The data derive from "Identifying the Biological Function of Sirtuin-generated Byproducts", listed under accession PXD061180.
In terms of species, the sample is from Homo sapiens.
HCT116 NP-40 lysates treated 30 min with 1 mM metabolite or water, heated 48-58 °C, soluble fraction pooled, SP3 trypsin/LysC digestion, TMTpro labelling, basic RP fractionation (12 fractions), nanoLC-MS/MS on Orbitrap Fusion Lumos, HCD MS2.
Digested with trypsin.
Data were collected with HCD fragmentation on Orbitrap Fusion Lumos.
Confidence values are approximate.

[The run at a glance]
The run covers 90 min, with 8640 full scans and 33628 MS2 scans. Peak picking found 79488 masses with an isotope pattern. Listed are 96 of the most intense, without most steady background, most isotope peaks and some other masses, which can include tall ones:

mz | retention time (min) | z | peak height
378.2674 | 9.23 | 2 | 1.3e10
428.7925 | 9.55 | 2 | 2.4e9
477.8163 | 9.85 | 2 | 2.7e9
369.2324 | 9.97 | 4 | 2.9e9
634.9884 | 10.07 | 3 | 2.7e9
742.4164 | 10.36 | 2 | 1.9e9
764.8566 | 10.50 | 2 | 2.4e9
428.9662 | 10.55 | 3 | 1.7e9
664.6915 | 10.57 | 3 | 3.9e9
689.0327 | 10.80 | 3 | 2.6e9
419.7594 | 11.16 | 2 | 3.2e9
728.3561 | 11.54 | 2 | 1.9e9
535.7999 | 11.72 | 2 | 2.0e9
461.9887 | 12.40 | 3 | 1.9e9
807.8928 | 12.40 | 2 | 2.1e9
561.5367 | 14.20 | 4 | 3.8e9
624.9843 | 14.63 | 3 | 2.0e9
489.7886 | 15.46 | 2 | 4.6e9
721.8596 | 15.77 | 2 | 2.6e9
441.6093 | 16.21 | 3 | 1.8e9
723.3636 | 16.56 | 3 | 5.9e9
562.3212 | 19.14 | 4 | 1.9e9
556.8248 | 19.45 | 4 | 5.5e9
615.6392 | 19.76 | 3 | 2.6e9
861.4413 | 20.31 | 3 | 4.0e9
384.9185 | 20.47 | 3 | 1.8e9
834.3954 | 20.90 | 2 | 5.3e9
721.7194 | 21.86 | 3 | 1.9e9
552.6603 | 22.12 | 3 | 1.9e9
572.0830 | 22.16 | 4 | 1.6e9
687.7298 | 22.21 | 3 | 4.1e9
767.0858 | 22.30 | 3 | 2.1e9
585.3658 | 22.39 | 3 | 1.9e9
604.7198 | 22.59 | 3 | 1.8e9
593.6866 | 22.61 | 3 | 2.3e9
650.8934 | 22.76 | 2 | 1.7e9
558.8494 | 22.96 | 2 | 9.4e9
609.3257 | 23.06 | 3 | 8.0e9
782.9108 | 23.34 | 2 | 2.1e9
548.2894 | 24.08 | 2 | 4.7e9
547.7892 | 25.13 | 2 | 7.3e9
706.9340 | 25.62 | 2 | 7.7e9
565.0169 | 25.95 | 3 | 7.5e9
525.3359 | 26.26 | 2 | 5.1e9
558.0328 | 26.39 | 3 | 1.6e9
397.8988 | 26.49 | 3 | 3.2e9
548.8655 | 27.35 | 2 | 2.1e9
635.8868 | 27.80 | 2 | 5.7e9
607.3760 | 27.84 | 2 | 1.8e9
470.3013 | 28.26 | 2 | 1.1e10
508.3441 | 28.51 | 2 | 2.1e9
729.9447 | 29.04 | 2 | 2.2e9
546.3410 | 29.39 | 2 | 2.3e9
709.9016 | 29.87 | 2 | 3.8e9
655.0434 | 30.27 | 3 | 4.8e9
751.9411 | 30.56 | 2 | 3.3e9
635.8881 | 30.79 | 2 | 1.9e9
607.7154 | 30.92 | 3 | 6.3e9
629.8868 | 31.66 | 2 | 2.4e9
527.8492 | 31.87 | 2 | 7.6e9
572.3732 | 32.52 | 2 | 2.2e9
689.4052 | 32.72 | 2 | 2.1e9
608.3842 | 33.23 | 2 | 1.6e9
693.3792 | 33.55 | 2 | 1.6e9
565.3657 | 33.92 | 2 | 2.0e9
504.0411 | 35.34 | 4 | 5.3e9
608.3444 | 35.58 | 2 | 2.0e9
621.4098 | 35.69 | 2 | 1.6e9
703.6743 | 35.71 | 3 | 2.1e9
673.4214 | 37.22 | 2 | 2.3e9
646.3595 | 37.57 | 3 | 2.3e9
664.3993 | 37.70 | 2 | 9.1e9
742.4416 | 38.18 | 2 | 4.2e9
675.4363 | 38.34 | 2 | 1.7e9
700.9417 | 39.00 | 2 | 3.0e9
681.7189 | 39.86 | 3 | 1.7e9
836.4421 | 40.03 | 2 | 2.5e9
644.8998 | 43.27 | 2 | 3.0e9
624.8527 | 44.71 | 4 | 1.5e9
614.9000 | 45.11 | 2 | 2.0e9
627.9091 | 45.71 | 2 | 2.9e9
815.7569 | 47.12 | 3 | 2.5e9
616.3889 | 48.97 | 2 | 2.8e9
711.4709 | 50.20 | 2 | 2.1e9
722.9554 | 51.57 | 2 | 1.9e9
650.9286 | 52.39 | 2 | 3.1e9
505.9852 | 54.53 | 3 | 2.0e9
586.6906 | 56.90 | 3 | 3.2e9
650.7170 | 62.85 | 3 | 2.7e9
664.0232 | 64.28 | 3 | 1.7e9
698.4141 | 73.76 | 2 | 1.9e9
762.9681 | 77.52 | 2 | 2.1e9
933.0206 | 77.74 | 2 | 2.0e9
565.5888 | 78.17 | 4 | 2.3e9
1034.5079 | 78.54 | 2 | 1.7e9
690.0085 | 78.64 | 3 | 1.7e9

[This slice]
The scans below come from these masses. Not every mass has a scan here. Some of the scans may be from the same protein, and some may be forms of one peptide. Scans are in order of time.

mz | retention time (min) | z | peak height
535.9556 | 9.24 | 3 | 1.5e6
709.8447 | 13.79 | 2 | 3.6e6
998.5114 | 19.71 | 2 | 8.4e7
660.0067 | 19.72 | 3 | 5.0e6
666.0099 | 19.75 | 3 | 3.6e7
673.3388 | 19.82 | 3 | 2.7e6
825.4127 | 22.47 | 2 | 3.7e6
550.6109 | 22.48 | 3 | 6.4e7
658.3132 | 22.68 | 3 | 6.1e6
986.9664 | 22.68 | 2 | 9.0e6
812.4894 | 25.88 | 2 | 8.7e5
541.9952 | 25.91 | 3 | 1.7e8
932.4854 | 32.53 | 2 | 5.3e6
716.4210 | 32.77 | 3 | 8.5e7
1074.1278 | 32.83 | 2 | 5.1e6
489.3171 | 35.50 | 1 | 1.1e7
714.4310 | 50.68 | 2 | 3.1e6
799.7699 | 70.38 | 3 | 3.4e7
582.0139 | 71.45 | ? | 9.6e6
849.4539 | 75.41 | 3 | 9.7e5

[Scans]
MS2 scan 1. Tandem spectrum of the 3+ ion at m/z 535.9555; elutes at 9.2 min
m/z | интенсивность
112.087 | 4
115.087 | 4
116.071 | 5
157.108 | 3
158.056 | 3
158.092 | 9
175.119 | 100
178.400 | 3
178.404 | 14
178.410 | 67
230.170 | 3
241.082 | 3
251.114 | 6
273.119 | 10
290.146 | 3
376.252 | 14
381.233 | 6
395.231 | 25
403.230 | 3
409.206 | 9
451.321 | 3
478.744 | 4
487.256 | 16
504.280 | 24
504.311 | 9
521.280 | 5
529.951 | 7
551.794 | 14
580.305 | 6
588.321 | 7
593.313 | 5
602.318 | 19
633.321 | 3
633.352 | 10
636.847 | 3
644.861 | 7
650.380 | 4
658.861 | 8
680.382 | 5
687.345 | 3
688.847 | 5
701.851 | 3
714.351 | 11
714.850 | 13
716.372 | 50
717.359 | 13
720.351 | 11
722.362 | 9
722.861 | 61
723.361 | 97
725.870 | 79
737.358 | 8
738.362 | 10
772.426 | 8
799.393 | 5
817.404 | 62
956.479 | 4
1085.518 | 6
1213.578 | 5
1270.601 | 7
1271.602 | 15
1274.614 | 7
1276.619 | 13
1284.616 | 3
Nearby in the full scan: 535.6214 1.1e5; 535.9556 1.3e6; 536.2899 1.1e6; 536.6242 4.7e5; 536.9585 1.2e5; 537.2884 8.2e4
What each peak is: 175.119 (y1); 290.146 (y2); 403.230 (y3); 504.280 (y4); 633.321 (y5); 720.351 (y6); 817.404 (y7); 409.206 (y7++); 487.256 (y8++); 376.252 (b1); 504.311 (b2); 633.352 (b3); 395.231 (b4++); 551.794 (b7++); 602.318 (b8++); 658.861 (b9++); 716.372 (b10++); 157.108 (y1-H2O); 158.092 (y1-NH3); 273.119 (y2-NH3); 799.393 (y7-H2O); 956.479 (y8-NH3); 478.744 (y8-NH3++); 1085.518 (y9-NH3); 1213.578 (y10-NH3); 772.426 (b4-NH3); 593.313 (b8-H2O++); 529.951 (p-H2O+++); 112.087 (imm. R-NH3)
Best candidate: [+304.2071]-AQERPSETIDR
Certainty: firm
From: Nucleolar protein 3 (NOL3, O60936)

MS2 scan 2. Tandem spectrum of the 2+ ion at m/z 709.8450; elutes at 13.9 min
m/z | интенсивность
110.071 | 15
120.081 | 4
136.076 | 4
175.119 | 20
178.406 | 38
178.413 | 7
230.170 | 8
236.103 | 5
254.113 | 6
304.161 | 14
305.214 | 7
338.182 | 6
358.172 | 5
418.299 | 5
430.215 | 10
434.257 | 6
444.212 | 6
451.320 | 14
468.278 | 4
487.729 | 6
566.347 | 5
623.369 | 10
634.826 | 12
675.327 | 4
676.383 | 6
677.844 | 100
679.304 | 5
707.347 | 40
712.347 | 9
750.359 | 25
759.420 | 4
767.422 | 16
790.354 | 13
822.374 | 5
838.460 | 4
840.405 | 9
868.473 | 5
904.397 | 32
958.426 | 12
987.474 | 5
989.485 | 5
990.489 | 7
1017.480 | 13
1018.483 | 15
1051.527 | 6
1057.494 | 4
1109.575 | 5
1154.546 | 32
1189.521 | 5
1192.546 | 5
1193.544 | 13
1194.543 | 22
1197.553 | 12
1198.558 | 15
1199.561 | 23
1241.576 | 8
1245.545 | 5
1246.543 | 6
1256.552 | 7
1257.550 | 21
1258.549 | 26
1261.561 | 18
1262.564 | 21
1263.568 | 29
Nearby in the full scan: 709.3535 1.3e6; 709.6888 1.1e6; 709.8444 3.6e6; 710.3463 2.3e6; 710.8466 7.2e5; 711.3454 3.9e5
What each peak is: 175.119 (y1); 304.161 (y2); 418.299 (b1); 676.383 (b3); 679.304 (y5-CH4SO); 759.420 (b4-CH4SO); 1051.527 (b6-CH4SO); 677.844 (p-CH4SO++); 136.076 (imm. Y); 305.214 (intact tag)
Best candidate: [+304.2071]-LEEM[+15.9949]YEER
Certainty: good
From: Kinesin-like protein KIF15 (KIF15, Q9NS87)

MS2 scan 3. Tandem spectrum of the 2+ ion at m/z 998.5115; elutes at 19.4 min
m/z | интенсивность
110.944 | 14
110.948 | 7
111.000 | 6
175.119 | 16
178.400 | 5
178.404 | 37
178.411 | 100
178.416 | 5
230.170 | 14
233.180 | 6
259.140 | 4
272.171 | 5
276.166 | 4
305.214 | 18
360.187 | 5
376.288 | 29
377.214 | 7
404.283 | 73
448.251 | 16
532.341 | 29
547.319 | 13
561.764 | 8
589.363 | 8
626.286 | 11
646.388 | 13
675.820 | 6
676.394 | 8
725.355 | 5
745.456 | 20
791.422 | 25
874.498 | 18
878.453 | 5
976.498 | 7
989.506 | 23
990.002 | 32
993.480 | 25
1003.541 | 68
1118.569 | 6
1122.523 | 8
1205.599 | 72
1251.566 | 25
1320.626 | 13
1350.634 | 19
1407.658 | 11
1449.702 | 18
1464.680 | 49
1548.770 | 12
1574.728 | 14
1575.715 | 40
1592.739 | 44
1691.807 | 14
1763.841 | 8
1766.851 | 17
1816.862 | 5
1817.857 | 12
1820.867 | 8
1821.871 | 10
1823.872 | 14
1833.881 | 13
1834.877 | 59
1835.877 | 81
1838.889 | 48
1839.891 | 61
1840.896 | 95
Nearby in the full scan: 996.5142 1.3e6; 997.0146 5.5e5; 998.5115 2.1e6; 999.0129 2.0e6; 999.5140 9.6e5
What each peak is: 175.119 (y1); 276.166 (y2); 377.214 (y3); 448.251 (y4); 547.319 (y5); 646.388 (y6); 745.456 (y7); 874.498 (y8); 1003.541 (y9); 1118.569 (y10); 1205.599 (y11); 1320.626 (y12); 1407.658 (y13); 1464.680 (y14); 1592.739 (y15); 404.283 (b1); 532.341 (b2); 589.363 (b3); 676.394 (b4); 791.422 (b5); 878.453 (b6); 993.480 (b7); 1122.523 (b8); 1251.566 (b9); 1350.634 (b10); 1449.702 (b11); 1548.770 (b12); 259.140 (y2-NH3); 360.187 (y3-NH3); 1574.728 (y15-H2O); 1575.715 (y15-NH3); 376.288 (a1); 989.506 (p-H2O++); 990.002 (p-NH3++); 305.214 (intact tag)
Best candidate: [+304.2071]-VQGSDSDEEVVVATTR
Certainty: firm
From: Valine--tRNA ligase (VARS1, P26640)

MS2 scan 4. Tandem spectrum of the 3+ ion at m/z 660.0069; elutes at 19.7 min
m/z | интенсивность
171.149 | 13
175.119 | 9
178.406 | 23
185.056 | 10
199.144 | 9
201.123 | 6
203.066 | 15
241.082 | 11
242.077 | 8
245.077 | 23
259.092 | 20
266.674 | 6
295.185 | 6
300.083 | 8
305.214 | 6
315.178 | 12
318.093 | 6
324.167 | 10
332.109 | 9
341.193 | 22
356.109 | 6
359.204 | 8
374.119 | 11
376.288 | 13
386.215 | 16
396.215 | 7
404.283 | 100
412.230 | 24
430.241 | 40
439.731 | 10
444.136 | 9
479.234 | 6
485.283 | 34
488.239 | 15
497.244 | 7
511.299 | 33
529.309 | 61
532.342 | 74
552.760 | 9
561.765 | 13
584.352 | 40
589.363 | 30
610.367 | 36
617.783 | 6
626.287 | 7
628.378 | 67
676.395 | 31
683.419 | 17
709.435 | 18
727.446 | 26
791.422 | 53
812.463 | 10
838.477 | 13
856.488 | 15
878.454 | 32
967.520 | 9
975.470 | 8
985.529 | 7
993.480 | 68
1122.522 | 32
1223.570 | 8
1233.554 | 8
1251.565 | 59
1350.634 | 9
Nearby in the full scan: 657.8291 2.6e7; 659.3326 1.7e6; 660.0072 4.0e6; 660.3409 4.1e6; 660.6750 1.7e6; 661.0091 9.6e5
What each peak is: 175.119 (y1); 359.204 (y3); 430.241 (y4); 529.309 (y5); 628.378 (y6); 727.446 (y7); 856.488 (y8); 985.529 (y9); 404.283 (b1); 532.342 (b2); 589.363 (b3); 676.395 (b4); 791.422 (b5); 878.454 (b6); 993.480 (b7); 1122.522 (b8); 1251.565 (b9); 1350.634 (b10); 341.193 (y3-H2O); 412.230 (y4-H2O); 511.299 (y5-H2O); 610.367 (y6-H2O); 709.435 (y7-H2O); 838.477 (y8-H2O); 967.520 (y9-H2O); 975.470 (b7-H2O); 1233.554 (b9-H2O); 376.288 (a1); 1223.570 (a9); 171.149 (internal VV-CO); 185.056 (internal SD-H2O); 199.144 (internal VV); 203.066 (internal SD); 241.082 (internal EE-H2O); 245.077 (internal DE); 259.092 (internal EE); 300.083 (internal DSD-H2O); 318.093 (internal DSD); 332.109 (internal SDE); 356.109 (internal DEE-H2O); 374.119 (internal DEE); 305.214 (intact tag)
Best candidate: [+304.2071]-VQGSDSDEEVVVATT[-18.0106]R
Certainty: tentative
Could also be: [+304.2071]-VQGSDSDEEVVVAT[-18.0106]TR, tentative
From: Valine--tRNA ligase (VARS1, P26640)

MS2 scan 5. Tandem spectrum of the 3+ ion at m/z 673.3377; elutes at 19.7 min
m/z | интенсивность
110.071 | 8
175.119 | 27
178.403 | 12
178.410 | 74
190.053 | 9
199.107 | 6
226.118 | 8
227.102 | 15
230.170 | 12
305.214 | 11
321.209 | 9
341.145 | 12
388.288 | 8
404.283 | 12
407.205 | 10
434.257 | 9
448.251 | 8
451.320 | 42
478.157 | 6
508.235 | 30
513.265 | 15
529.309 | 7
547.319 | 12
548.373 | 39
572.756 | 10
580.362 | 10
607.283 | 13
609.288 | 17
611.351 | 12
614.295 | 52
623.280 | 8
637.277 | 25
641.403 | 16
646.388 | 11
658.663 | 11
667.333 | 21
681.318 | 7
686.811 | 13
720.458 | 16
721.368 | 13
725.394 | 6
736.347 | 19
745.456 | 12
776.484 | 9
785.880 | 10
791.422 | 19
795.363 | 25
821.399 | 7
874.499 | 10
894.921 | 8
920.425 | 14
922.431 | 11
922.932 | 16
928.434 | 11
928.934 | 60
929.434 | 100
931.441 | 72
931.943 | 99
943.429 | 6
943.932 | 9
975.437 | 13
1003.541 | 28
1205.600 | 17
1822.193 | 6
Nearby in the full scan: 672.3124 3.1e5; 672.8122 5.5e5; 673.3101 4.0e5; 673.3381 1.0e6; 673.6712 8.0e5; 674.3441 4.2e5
Relative to scan 3, the neutral mass is about 21.98 Da heavier. Recurring here: that scan's b5, y1, y4, y5, y6, y7, y8 and y9.
What each peak is: 175.119 (y1); 448.251 (y4); 547.319 (y5); 646.388 (y6); 745.456 (y7); 874.499 (y8); 1003.541 (y9); 614.295 (y11++); 404.283 (b1); 791.422 (b5); 529.309 (y5-H2O); 667.333 (p-H2O+++); 305.214 (intact tag)
Best candidate: [+304.2071]-VQGSDSDEEVVVATTR, carrying a sodium ion in place of a proton (+21.982 Da) at an undetermined site
Certainty: good
From: Valine--tRNA ligase (VARS1, P26640)

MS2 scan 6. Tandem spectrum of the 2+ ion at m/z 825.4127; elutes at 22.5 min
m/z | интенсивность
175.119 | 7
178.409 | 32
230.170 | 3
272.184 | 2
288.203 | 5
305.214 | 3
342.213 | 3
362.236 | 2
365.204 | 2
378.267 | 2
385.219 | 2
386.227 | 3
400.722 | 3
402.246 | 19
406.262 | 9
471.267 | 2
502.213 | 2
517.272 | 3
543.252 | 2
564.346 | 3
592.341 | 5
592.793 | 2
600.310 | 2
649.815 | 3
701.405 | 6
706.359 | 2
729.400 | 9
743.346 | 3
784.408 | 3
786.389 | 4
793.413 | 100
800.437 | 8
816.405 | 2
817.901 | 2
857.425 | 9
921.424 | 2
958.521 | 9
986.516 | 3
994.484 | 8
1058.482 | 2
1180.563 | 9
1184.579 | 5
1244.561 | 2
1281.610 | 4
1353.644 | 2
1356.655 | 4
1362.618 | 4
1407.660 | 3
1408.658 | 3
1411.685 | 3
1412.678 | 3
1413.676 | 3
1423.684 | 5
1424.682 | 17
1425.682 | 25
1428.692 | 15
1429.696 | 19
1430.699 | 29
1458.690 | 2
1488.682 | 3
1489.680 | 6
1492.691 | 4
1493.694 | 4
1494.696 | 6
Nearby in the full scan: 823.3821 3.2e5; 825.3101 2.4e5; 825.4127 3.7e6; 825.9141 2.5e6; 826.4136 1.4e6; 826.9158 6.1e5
What each peak is: 175.119 (y1); 288.203 (y2); 402.246 (y3); 517.272 (y4); 921.424 (y7); 1058.482 (y8); 1244.561 (y9); 406.262 (b1); 592.341 (b2); 729.400 (b3); 800.437 (b4); 986.516 (b5); 1362.618 (b8); 385.219 (y3-NH3); 600.310 (y5-CH4SO); 786.389 (y6-CH4SO); 857.425 (y7-CH4SO); 994.484 (y8-CH4SO); 1180.563 (y9-CH4SO); 1184.579 (b7-CH4SO); 1458.690 (b9-NH3); 378.267 (a1); 564.346 (a2); 701.405 (a3); 958.521 (a5); 793.413 (p-CH4SO++); 816.405 (p-H2O++); 305.214 (intact tag)
Best candidate: [+304.2071]-TWHAWM[+15.9949]DNIR
Certainty: firm
From: Valine--tRNA ligase (VARS1, P26640)

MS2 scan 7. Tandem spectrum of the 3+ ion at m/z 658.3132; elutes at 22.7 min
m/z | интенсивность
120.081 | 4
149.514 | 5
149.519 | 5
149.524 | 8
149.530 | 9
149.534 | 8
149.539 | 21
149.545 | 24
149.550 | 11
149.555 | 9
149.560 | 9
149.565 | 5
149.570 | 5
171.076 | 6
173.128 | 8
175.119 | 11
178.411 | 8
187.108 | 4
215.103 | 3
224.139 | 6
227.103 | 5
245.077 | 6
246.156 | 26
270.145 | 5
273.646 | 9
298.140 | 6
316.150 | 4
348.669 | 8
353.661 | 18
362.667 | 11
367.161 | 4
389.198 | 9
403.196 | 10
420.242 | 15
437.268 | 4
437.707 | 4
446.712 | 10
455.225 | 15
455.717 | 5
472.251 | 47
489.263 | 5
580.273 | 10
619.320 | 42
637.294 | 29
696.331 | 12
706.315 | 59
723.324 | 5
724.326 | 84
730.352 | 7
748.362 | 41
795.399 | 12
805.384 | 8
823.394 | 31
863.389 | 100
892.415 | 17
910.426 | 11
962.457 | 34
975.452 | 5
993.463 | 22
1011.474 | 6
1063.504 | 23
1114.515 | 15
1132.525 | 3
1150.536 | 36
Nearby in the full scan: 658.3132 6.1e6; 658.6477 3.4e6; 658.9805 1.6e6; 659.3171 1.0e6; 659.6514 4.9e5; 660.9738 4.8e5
What each peak is: 175.119 (y1); 246.156 (y2); 472.251 (y4); 619.320 (y5); 748.362 (y6); 863.389 (y7); 962.457 (y8); 1063.504 (y9); 1150.536 (y10); 420.242 (b1); 580.273 (b2); 637.294 (b3); 724.326 (b4); 823.394 (b5); 910.426 (b6); 1011.474 (b7); 455.225 (y4-NH3); 730.352 (y6-H2O); 1132.525 (y10-H2O); 706.315 (b4-H2O); 805.384 (b5-H2O); 892.415 (b6-H2O); 993.463 (b7-H2O); 696.331 (a4); 795.399 (a5); 187.108 (internal SV); 215.103 (internal VD); 227.103 (internal PE); 245.077 (internal DE); 298.140 (internal PEA); 316.150 (internal TVD); 120.081 (imm. F)
Best candidate: [+304.2071]-DC[+57.0215]GSVSTVDEFPEAR
Certainty: firm
From: OTU domain-containing protein 4 (OTUD4, Q01804)

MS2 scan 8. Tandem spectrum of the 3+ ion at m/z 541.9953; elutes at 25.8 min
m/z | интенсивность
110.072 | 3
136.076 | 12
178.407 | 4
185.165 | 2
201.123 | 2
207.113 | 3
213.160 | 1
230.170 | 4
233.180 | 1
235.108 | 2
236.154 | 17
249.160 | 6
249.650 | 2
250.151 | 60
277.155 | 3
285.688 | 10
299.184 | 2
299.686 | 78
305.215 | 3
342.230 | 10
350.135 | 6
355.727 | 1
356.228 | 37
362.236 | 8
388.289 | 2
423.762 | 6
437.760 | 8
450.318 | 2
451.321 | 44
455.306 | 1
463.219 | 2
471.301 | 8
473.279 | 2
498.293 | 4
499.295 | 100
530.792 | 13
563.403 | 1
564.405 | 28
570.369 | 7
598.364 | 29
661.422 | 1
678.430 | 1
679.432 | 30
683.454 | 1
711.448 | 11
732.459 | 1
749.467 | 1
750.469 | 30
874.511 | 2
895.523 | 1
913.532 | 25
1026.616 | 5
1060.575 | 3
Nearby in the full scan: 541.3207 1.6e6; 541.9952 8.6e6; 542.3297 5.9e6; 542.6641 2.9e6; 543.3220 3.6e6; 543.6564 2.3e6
What each peak is: 451.321 (y1); 564.405 (y2); 679.432 (y3); 750.469 (y4); 913.532 (y5); 1026.616 (y6); 362.236 (b1); 499.295 (b2); 250.151 (b2++); 598.364 (b3); 299.686 (b3++); 711.448 (b4); 356.228 (b4++); 874.511 (b5); 437.760 (b5++); 473.279 (b6++); 1060.575 (b7); 530.792 (b7++); 661.422 (y3-H2O); 732.459 (y4-H2O); 895.523 (y5-H2O); 471.301 (a2); 570.369 (a3); 683.454 (a4); 185.165 (internal VL-CO); 207.113 (internal YA-CO); 213.160 (internal VL); 235.108 (internal YA); 249.160 (internal LY-CO); 277.155 (internal LY); 350.135 (internal YAD); 463.219 (internal LYAD); 110.072 (imm. H); 136.076 (imm. Y); 305.215 (intact tag)
Best candidate: [+304.2071]-GHVLYADIK[+304.2071]
Certainty: firm
From: Heterogeneous nuclear ribonucleoprotein M (HNRNPM, P52272)

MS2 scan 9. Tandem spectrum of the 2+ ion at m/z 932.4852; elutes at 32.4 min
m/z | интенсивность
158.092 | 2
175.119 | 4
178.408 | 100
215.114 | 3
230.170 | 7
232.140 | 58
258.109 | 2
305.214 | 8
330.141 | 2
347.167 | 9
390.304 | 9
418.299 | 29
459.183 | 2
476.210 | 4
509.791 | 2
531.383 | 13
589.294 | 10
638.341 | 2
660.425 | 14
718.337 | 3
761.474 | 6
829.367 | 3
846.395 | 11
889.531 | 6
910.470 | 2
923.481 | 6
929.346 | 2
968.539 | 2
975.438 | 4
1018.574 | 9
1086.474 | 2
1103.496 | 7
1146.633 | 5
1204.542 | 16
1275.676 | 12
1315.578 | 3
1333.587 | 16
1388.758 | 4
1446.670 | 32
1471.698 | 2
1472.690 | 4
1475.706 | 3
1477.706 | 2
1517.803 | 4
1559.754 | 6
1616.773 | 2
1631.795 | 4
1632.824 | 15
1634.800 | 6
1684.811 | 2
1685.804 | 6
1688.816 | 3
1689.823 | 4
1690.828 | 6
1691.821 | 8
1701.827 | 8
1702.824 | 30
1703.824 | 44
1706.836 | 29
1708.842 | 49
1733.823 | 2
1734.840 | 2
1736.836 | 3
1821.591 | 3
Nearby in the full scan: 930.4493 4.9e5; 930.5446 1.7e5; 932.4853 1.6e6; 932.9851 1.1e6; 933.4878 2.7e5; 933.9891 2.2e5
What each peak is: 175.119 (y1); 232.140 (y2); 347.167 (y3); 476.210 (y4); 589.294 (y5); 718.337 (y6); 846.395 (y7); 975.438 (y8); 1103.496 (y9); 1204.542 (y10); 1333.587 (y11); 1446.670 (y12); 418.299 (b1); 531.383 (b2); 660.425 (b3); 761.474 (b4); 889.531 (b5); 1018.574 (b6); 1146.633 (b7); 1275.676 (b8); 1388.758 (b9); 1517.803 (b10); 1632.824 (b11); 158.092 (y1-NH3); 215.114 (y2-NH3); 330.141 (y3-NH3); 459.183 (y4-NH3); 829.367 (y7-NH3); 1086.474 (y9-NH3); 1315.578 (y11-H2O); 390.304 (a1); 923.481 (p-H2O++); 258.109 (internal QE); 305.214 (intact tag)
Best candidate: [+304.2071]-LLETQEQEIEDGR
Certainty: firm
From: Kinesin-like protein KIF15 (KIF15, Q9NS87)

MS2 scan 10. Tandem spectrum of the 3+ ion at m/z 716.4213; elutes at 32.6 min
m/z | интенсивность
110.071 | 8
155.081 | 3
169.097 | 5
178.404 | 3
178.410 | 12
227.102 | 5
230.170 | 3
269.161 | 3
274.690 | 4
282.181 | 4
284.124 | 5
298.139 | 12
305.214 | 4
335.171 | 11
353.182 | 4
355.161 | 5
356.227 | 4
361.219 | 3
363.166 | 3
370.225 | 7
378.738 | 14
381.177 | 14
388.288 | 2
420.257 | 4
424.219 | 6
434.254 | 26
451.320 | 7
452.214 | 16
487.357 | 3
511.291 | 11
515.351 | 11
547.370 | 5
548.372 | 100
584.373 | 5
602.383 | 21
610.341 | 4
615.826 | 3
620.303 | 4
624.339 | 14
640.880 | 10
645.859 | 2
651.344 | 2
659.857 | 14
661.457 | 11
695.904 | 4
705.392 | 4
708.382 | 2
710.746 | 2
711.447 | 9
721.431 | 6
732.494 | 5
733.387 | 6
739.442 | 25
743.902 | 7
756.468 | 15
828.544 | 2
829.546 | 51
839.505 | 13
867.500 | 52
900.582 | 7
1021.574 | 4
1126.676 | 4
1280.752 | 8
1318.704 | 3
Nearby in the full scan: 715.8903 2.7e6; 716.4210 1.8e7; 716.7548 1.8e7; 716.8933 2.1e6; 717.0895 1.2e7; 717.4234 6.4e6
What each peak is: 451.320 (y1); 548.372 (y2); 274.690 (y2++); 661.457 (y3); 732.494 (y4); 829.546 (y5); 900.582 (y6); 1126.676 (y8); 1280.752 (y10); 640.880 (y10++); 515.351 (b2); 602.383 (b3); 739.442 (b4); 370.225 (b4++); 867.500 (b5); 434.254 (b5++); 1021.574 (b7); 511.291 (b7++); 624.339 (b9++); 1318.704 (b10); 659.857 (b10++); 708.382 (b11++); 743.902 (b12++); 695.904 (y11-H2O++); 584.373 (b3-H2O); 721.431 (b4-H2O); 361.219 (b4-H2O++); 615.826 (b9-NH3++); 651.344 (b10-NH3++); 487.357 (a2); 711.447 (a4); 839.505 (a5); 710.746 (p-NH3+++); 155.081 (internal PG); 169.097 (internal AP); 227.102 (internal PE); 282.181 (internal PAL); 284.124 (internal GPE); 298.139 (internal PEA); 355.161 (internal GPEA); 381.177 (internal PGPE); 452.214 (internal PGPEA); 110.071 (imm. H); 305.214 (intact tag)
Best candidate: [+304.2071]-PLSHQPGPEAPALPK[+304.2071]
Certainty: firm
From: Valine--tRNA ligase (VARS1, P26640)

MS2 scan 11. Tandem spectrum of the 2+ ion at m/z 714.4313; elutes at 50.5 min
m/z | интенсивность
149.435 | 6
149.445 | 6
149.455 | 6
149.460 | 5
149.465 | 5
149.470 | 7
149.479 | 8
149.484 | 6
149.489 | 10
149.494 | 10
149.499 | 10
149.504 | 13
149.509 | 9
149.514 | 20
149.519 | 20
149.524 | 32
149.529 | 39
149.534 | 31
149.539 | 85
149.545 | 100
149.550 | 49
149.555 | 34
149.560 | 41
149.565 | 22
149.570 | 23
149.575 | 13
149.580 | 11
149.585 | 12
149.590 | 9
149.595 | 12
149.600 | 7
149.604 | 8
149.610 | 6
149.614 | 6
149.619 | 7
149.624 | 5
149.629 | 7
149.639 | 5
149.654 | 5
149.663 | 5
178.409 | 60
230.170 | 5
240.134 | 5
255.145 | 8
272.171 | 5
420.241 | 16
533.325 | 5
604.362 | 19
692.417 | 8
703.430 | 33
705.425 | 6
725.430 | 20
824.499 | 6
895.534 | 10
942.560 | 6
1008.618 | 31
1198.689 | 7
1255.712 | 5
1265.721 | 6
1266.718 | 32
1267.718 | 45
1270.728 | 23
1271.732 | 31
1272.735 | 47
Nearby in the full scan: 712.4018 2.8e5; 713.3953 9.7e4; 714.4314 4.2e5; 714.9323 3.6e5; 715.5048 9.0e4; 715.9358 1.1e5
What each peak is: 272.171 (y2); 725.430 (y7); 824.499 (y8); 895.534 (y9); 1008.618 (y10); 420.241 (b1); 533.325 (b2); 604.362 (b3); 703.430 (b4); 942.560 (b7); 255.145 (y2-NH3); 705.425 (p-H2O++)
Best candidate: [+304.2071]-DLAVPAALTPR
Certainty: good
From: Nuclear pore membrane glycoprotein 210 (NUP210, Q8TEM1)

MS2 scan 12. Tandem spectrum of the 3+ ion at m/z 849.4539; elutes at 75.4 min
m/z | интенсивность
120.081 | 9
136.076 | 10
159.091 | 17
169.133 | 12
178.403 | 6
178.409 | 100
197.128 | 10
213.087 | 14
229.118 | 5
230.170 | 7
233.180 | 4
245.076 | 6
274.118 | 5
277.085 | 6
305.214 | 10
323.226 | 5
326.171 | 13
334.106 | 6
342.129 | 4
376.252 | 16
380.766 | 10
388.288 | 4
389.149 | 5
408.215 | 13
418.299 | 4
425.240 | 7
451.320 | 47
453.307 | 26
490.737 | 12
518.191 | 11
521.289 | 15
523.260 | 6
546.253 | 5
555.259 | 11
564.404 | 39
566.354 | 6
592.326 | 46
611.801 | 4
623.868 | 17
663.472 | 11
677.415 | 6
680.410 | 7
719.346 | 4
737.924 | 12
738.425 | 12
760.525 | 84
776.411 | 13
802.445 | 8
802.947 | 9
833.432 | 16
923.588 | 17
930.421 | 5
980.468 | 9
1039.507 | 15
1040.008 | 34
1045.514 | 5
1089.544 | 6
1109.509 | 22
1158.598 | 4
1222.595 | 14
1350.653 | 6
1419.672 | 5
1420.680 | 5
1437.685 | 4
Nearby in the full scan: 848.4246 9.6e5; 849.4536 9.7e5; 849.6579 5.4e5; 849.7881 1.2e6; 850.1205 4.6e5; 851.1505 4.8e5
What each peak is: 451.320 (y1); 564.404 (y2); 663.472 (y3); 760.525 (y4); 380.766 (y4++); 923.588 (y5); 521.289 (b2); 592.326 (b3); 776.411 (b5); 833.432 (b6); 980.468 (b7); 1109.509 (b8); 1222.595 (b9); 1350.653 (b10); 1437.685 (b11); 1045.514 (b8-CH4SO); 1158.598 (b9-CH4SO); 1419.672 (b11-H2O); 169.133 (internal PV-CO); 197.128 (internal PV); 274.118 (internal SW); 277.085 (internal M[+15.9949]E); 334.106 (internal GM[+15.9949]E); 389.149 (internal PSGM[+15.9949]); 518.191 (internal PSGM[+15.9949]E); 136.076 (imm. Y); 159.091 (imm. W); 305.214 (intact tag); 1420.680 (b11-H2O 13C)
Best candidate: [+304.2071]-TDAPSGM[+15.9949]ELQSWYPVIK[+304.2071]
Certainty: firm
From: Ski-like protein (SKIL, P12757)

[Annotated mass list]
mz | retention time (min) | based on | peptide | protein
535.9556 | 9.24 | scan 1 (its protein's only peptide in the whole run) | [+304.2071]-AQERPSETIDR | NOL3 (rests on one peptide)
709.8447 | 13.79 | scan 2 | [+304.2071]-LEEM[+15.9949]YEER | KIF15
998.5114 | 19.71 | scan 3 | [+304.2071]-VQGSDSDEEVVVATTR | VARS1
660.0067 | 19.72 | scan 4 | [+304.2071]-VQGSDSDEEVVVATT[-18.0106]R (site uncertain) | VARS1
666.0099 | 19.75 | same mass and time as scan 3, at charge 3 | [+304.2071]-VQGSDSDEEVVVATTR | VARS1
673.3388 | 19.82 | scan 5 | [+304.2071]-VQGSDSDEEVVVATTR with a sodium ion in place of a proton (+21.982 Da); the site is not settled | VARS1
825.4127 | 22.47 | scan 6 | [+304.2071]-TWHAWM[+15.9949]DNIR | VARS1
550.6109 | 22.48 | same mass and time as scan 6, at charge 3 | [+304.2071]-TWHAWM[+15.9949]DNIR | VARS1
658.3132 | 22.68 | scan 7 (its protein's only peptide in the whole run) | [+304.2071]-DC[+57.0215]GSVSTVDEFPEAR | OTUD4 (rests on one peptide)
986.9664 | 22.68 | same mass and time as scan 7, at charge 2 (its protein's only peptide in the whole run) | [+304.2071]-DC[+57.0215]GSVSTVDEFPEAR | OTUD4 (rests on one peptide)
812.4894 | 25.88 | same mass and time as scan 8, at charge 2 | [+304.2071]-GHVLYADIK[+304.2071] | HNRNPM
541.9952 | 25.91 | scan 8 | [+304.2071]-GHVLYADIK[+304.2071] | HNRNPM
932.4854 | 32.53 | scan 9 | [+304.2071]-LLETQEQEIEDGR | KIF15
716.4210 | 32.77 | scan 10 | [+304.2071]-PLSHQPGPEAPALPK[+304.2071] | VARS1
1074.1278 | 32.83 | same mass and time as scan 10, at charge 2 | [+304.2071]-PLSHQPGPEAPALPK[+304.2071] | VARS1
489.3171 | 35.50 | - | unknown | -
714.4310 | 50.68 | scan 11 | [+304.2071]-DLAVPAALTPR | NUP210
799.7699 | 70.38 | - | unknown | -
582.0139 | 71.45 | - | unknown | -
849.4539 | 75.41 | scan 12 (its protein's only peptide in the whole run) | [+304.2071]-TDAPSGM[+15.9949]ELQSWYPVIK[+304.2071] | SKIL (rests on one peptide)

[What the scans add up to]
- Scans 2 and 9: 2 peptides of Kinesin-like protein KIF15 (KIF15, Q9NS87). These scans cover residues 1155-1167 and 1312-1319 of its 1388 residues.
- Scans 3, 4, 5, 6 and 10: 3 peptides of Valine--tRNA ligase (VARS1, P26640). These scans cover residues 215-229, 522-537 and 708-717 of its 1264 residues.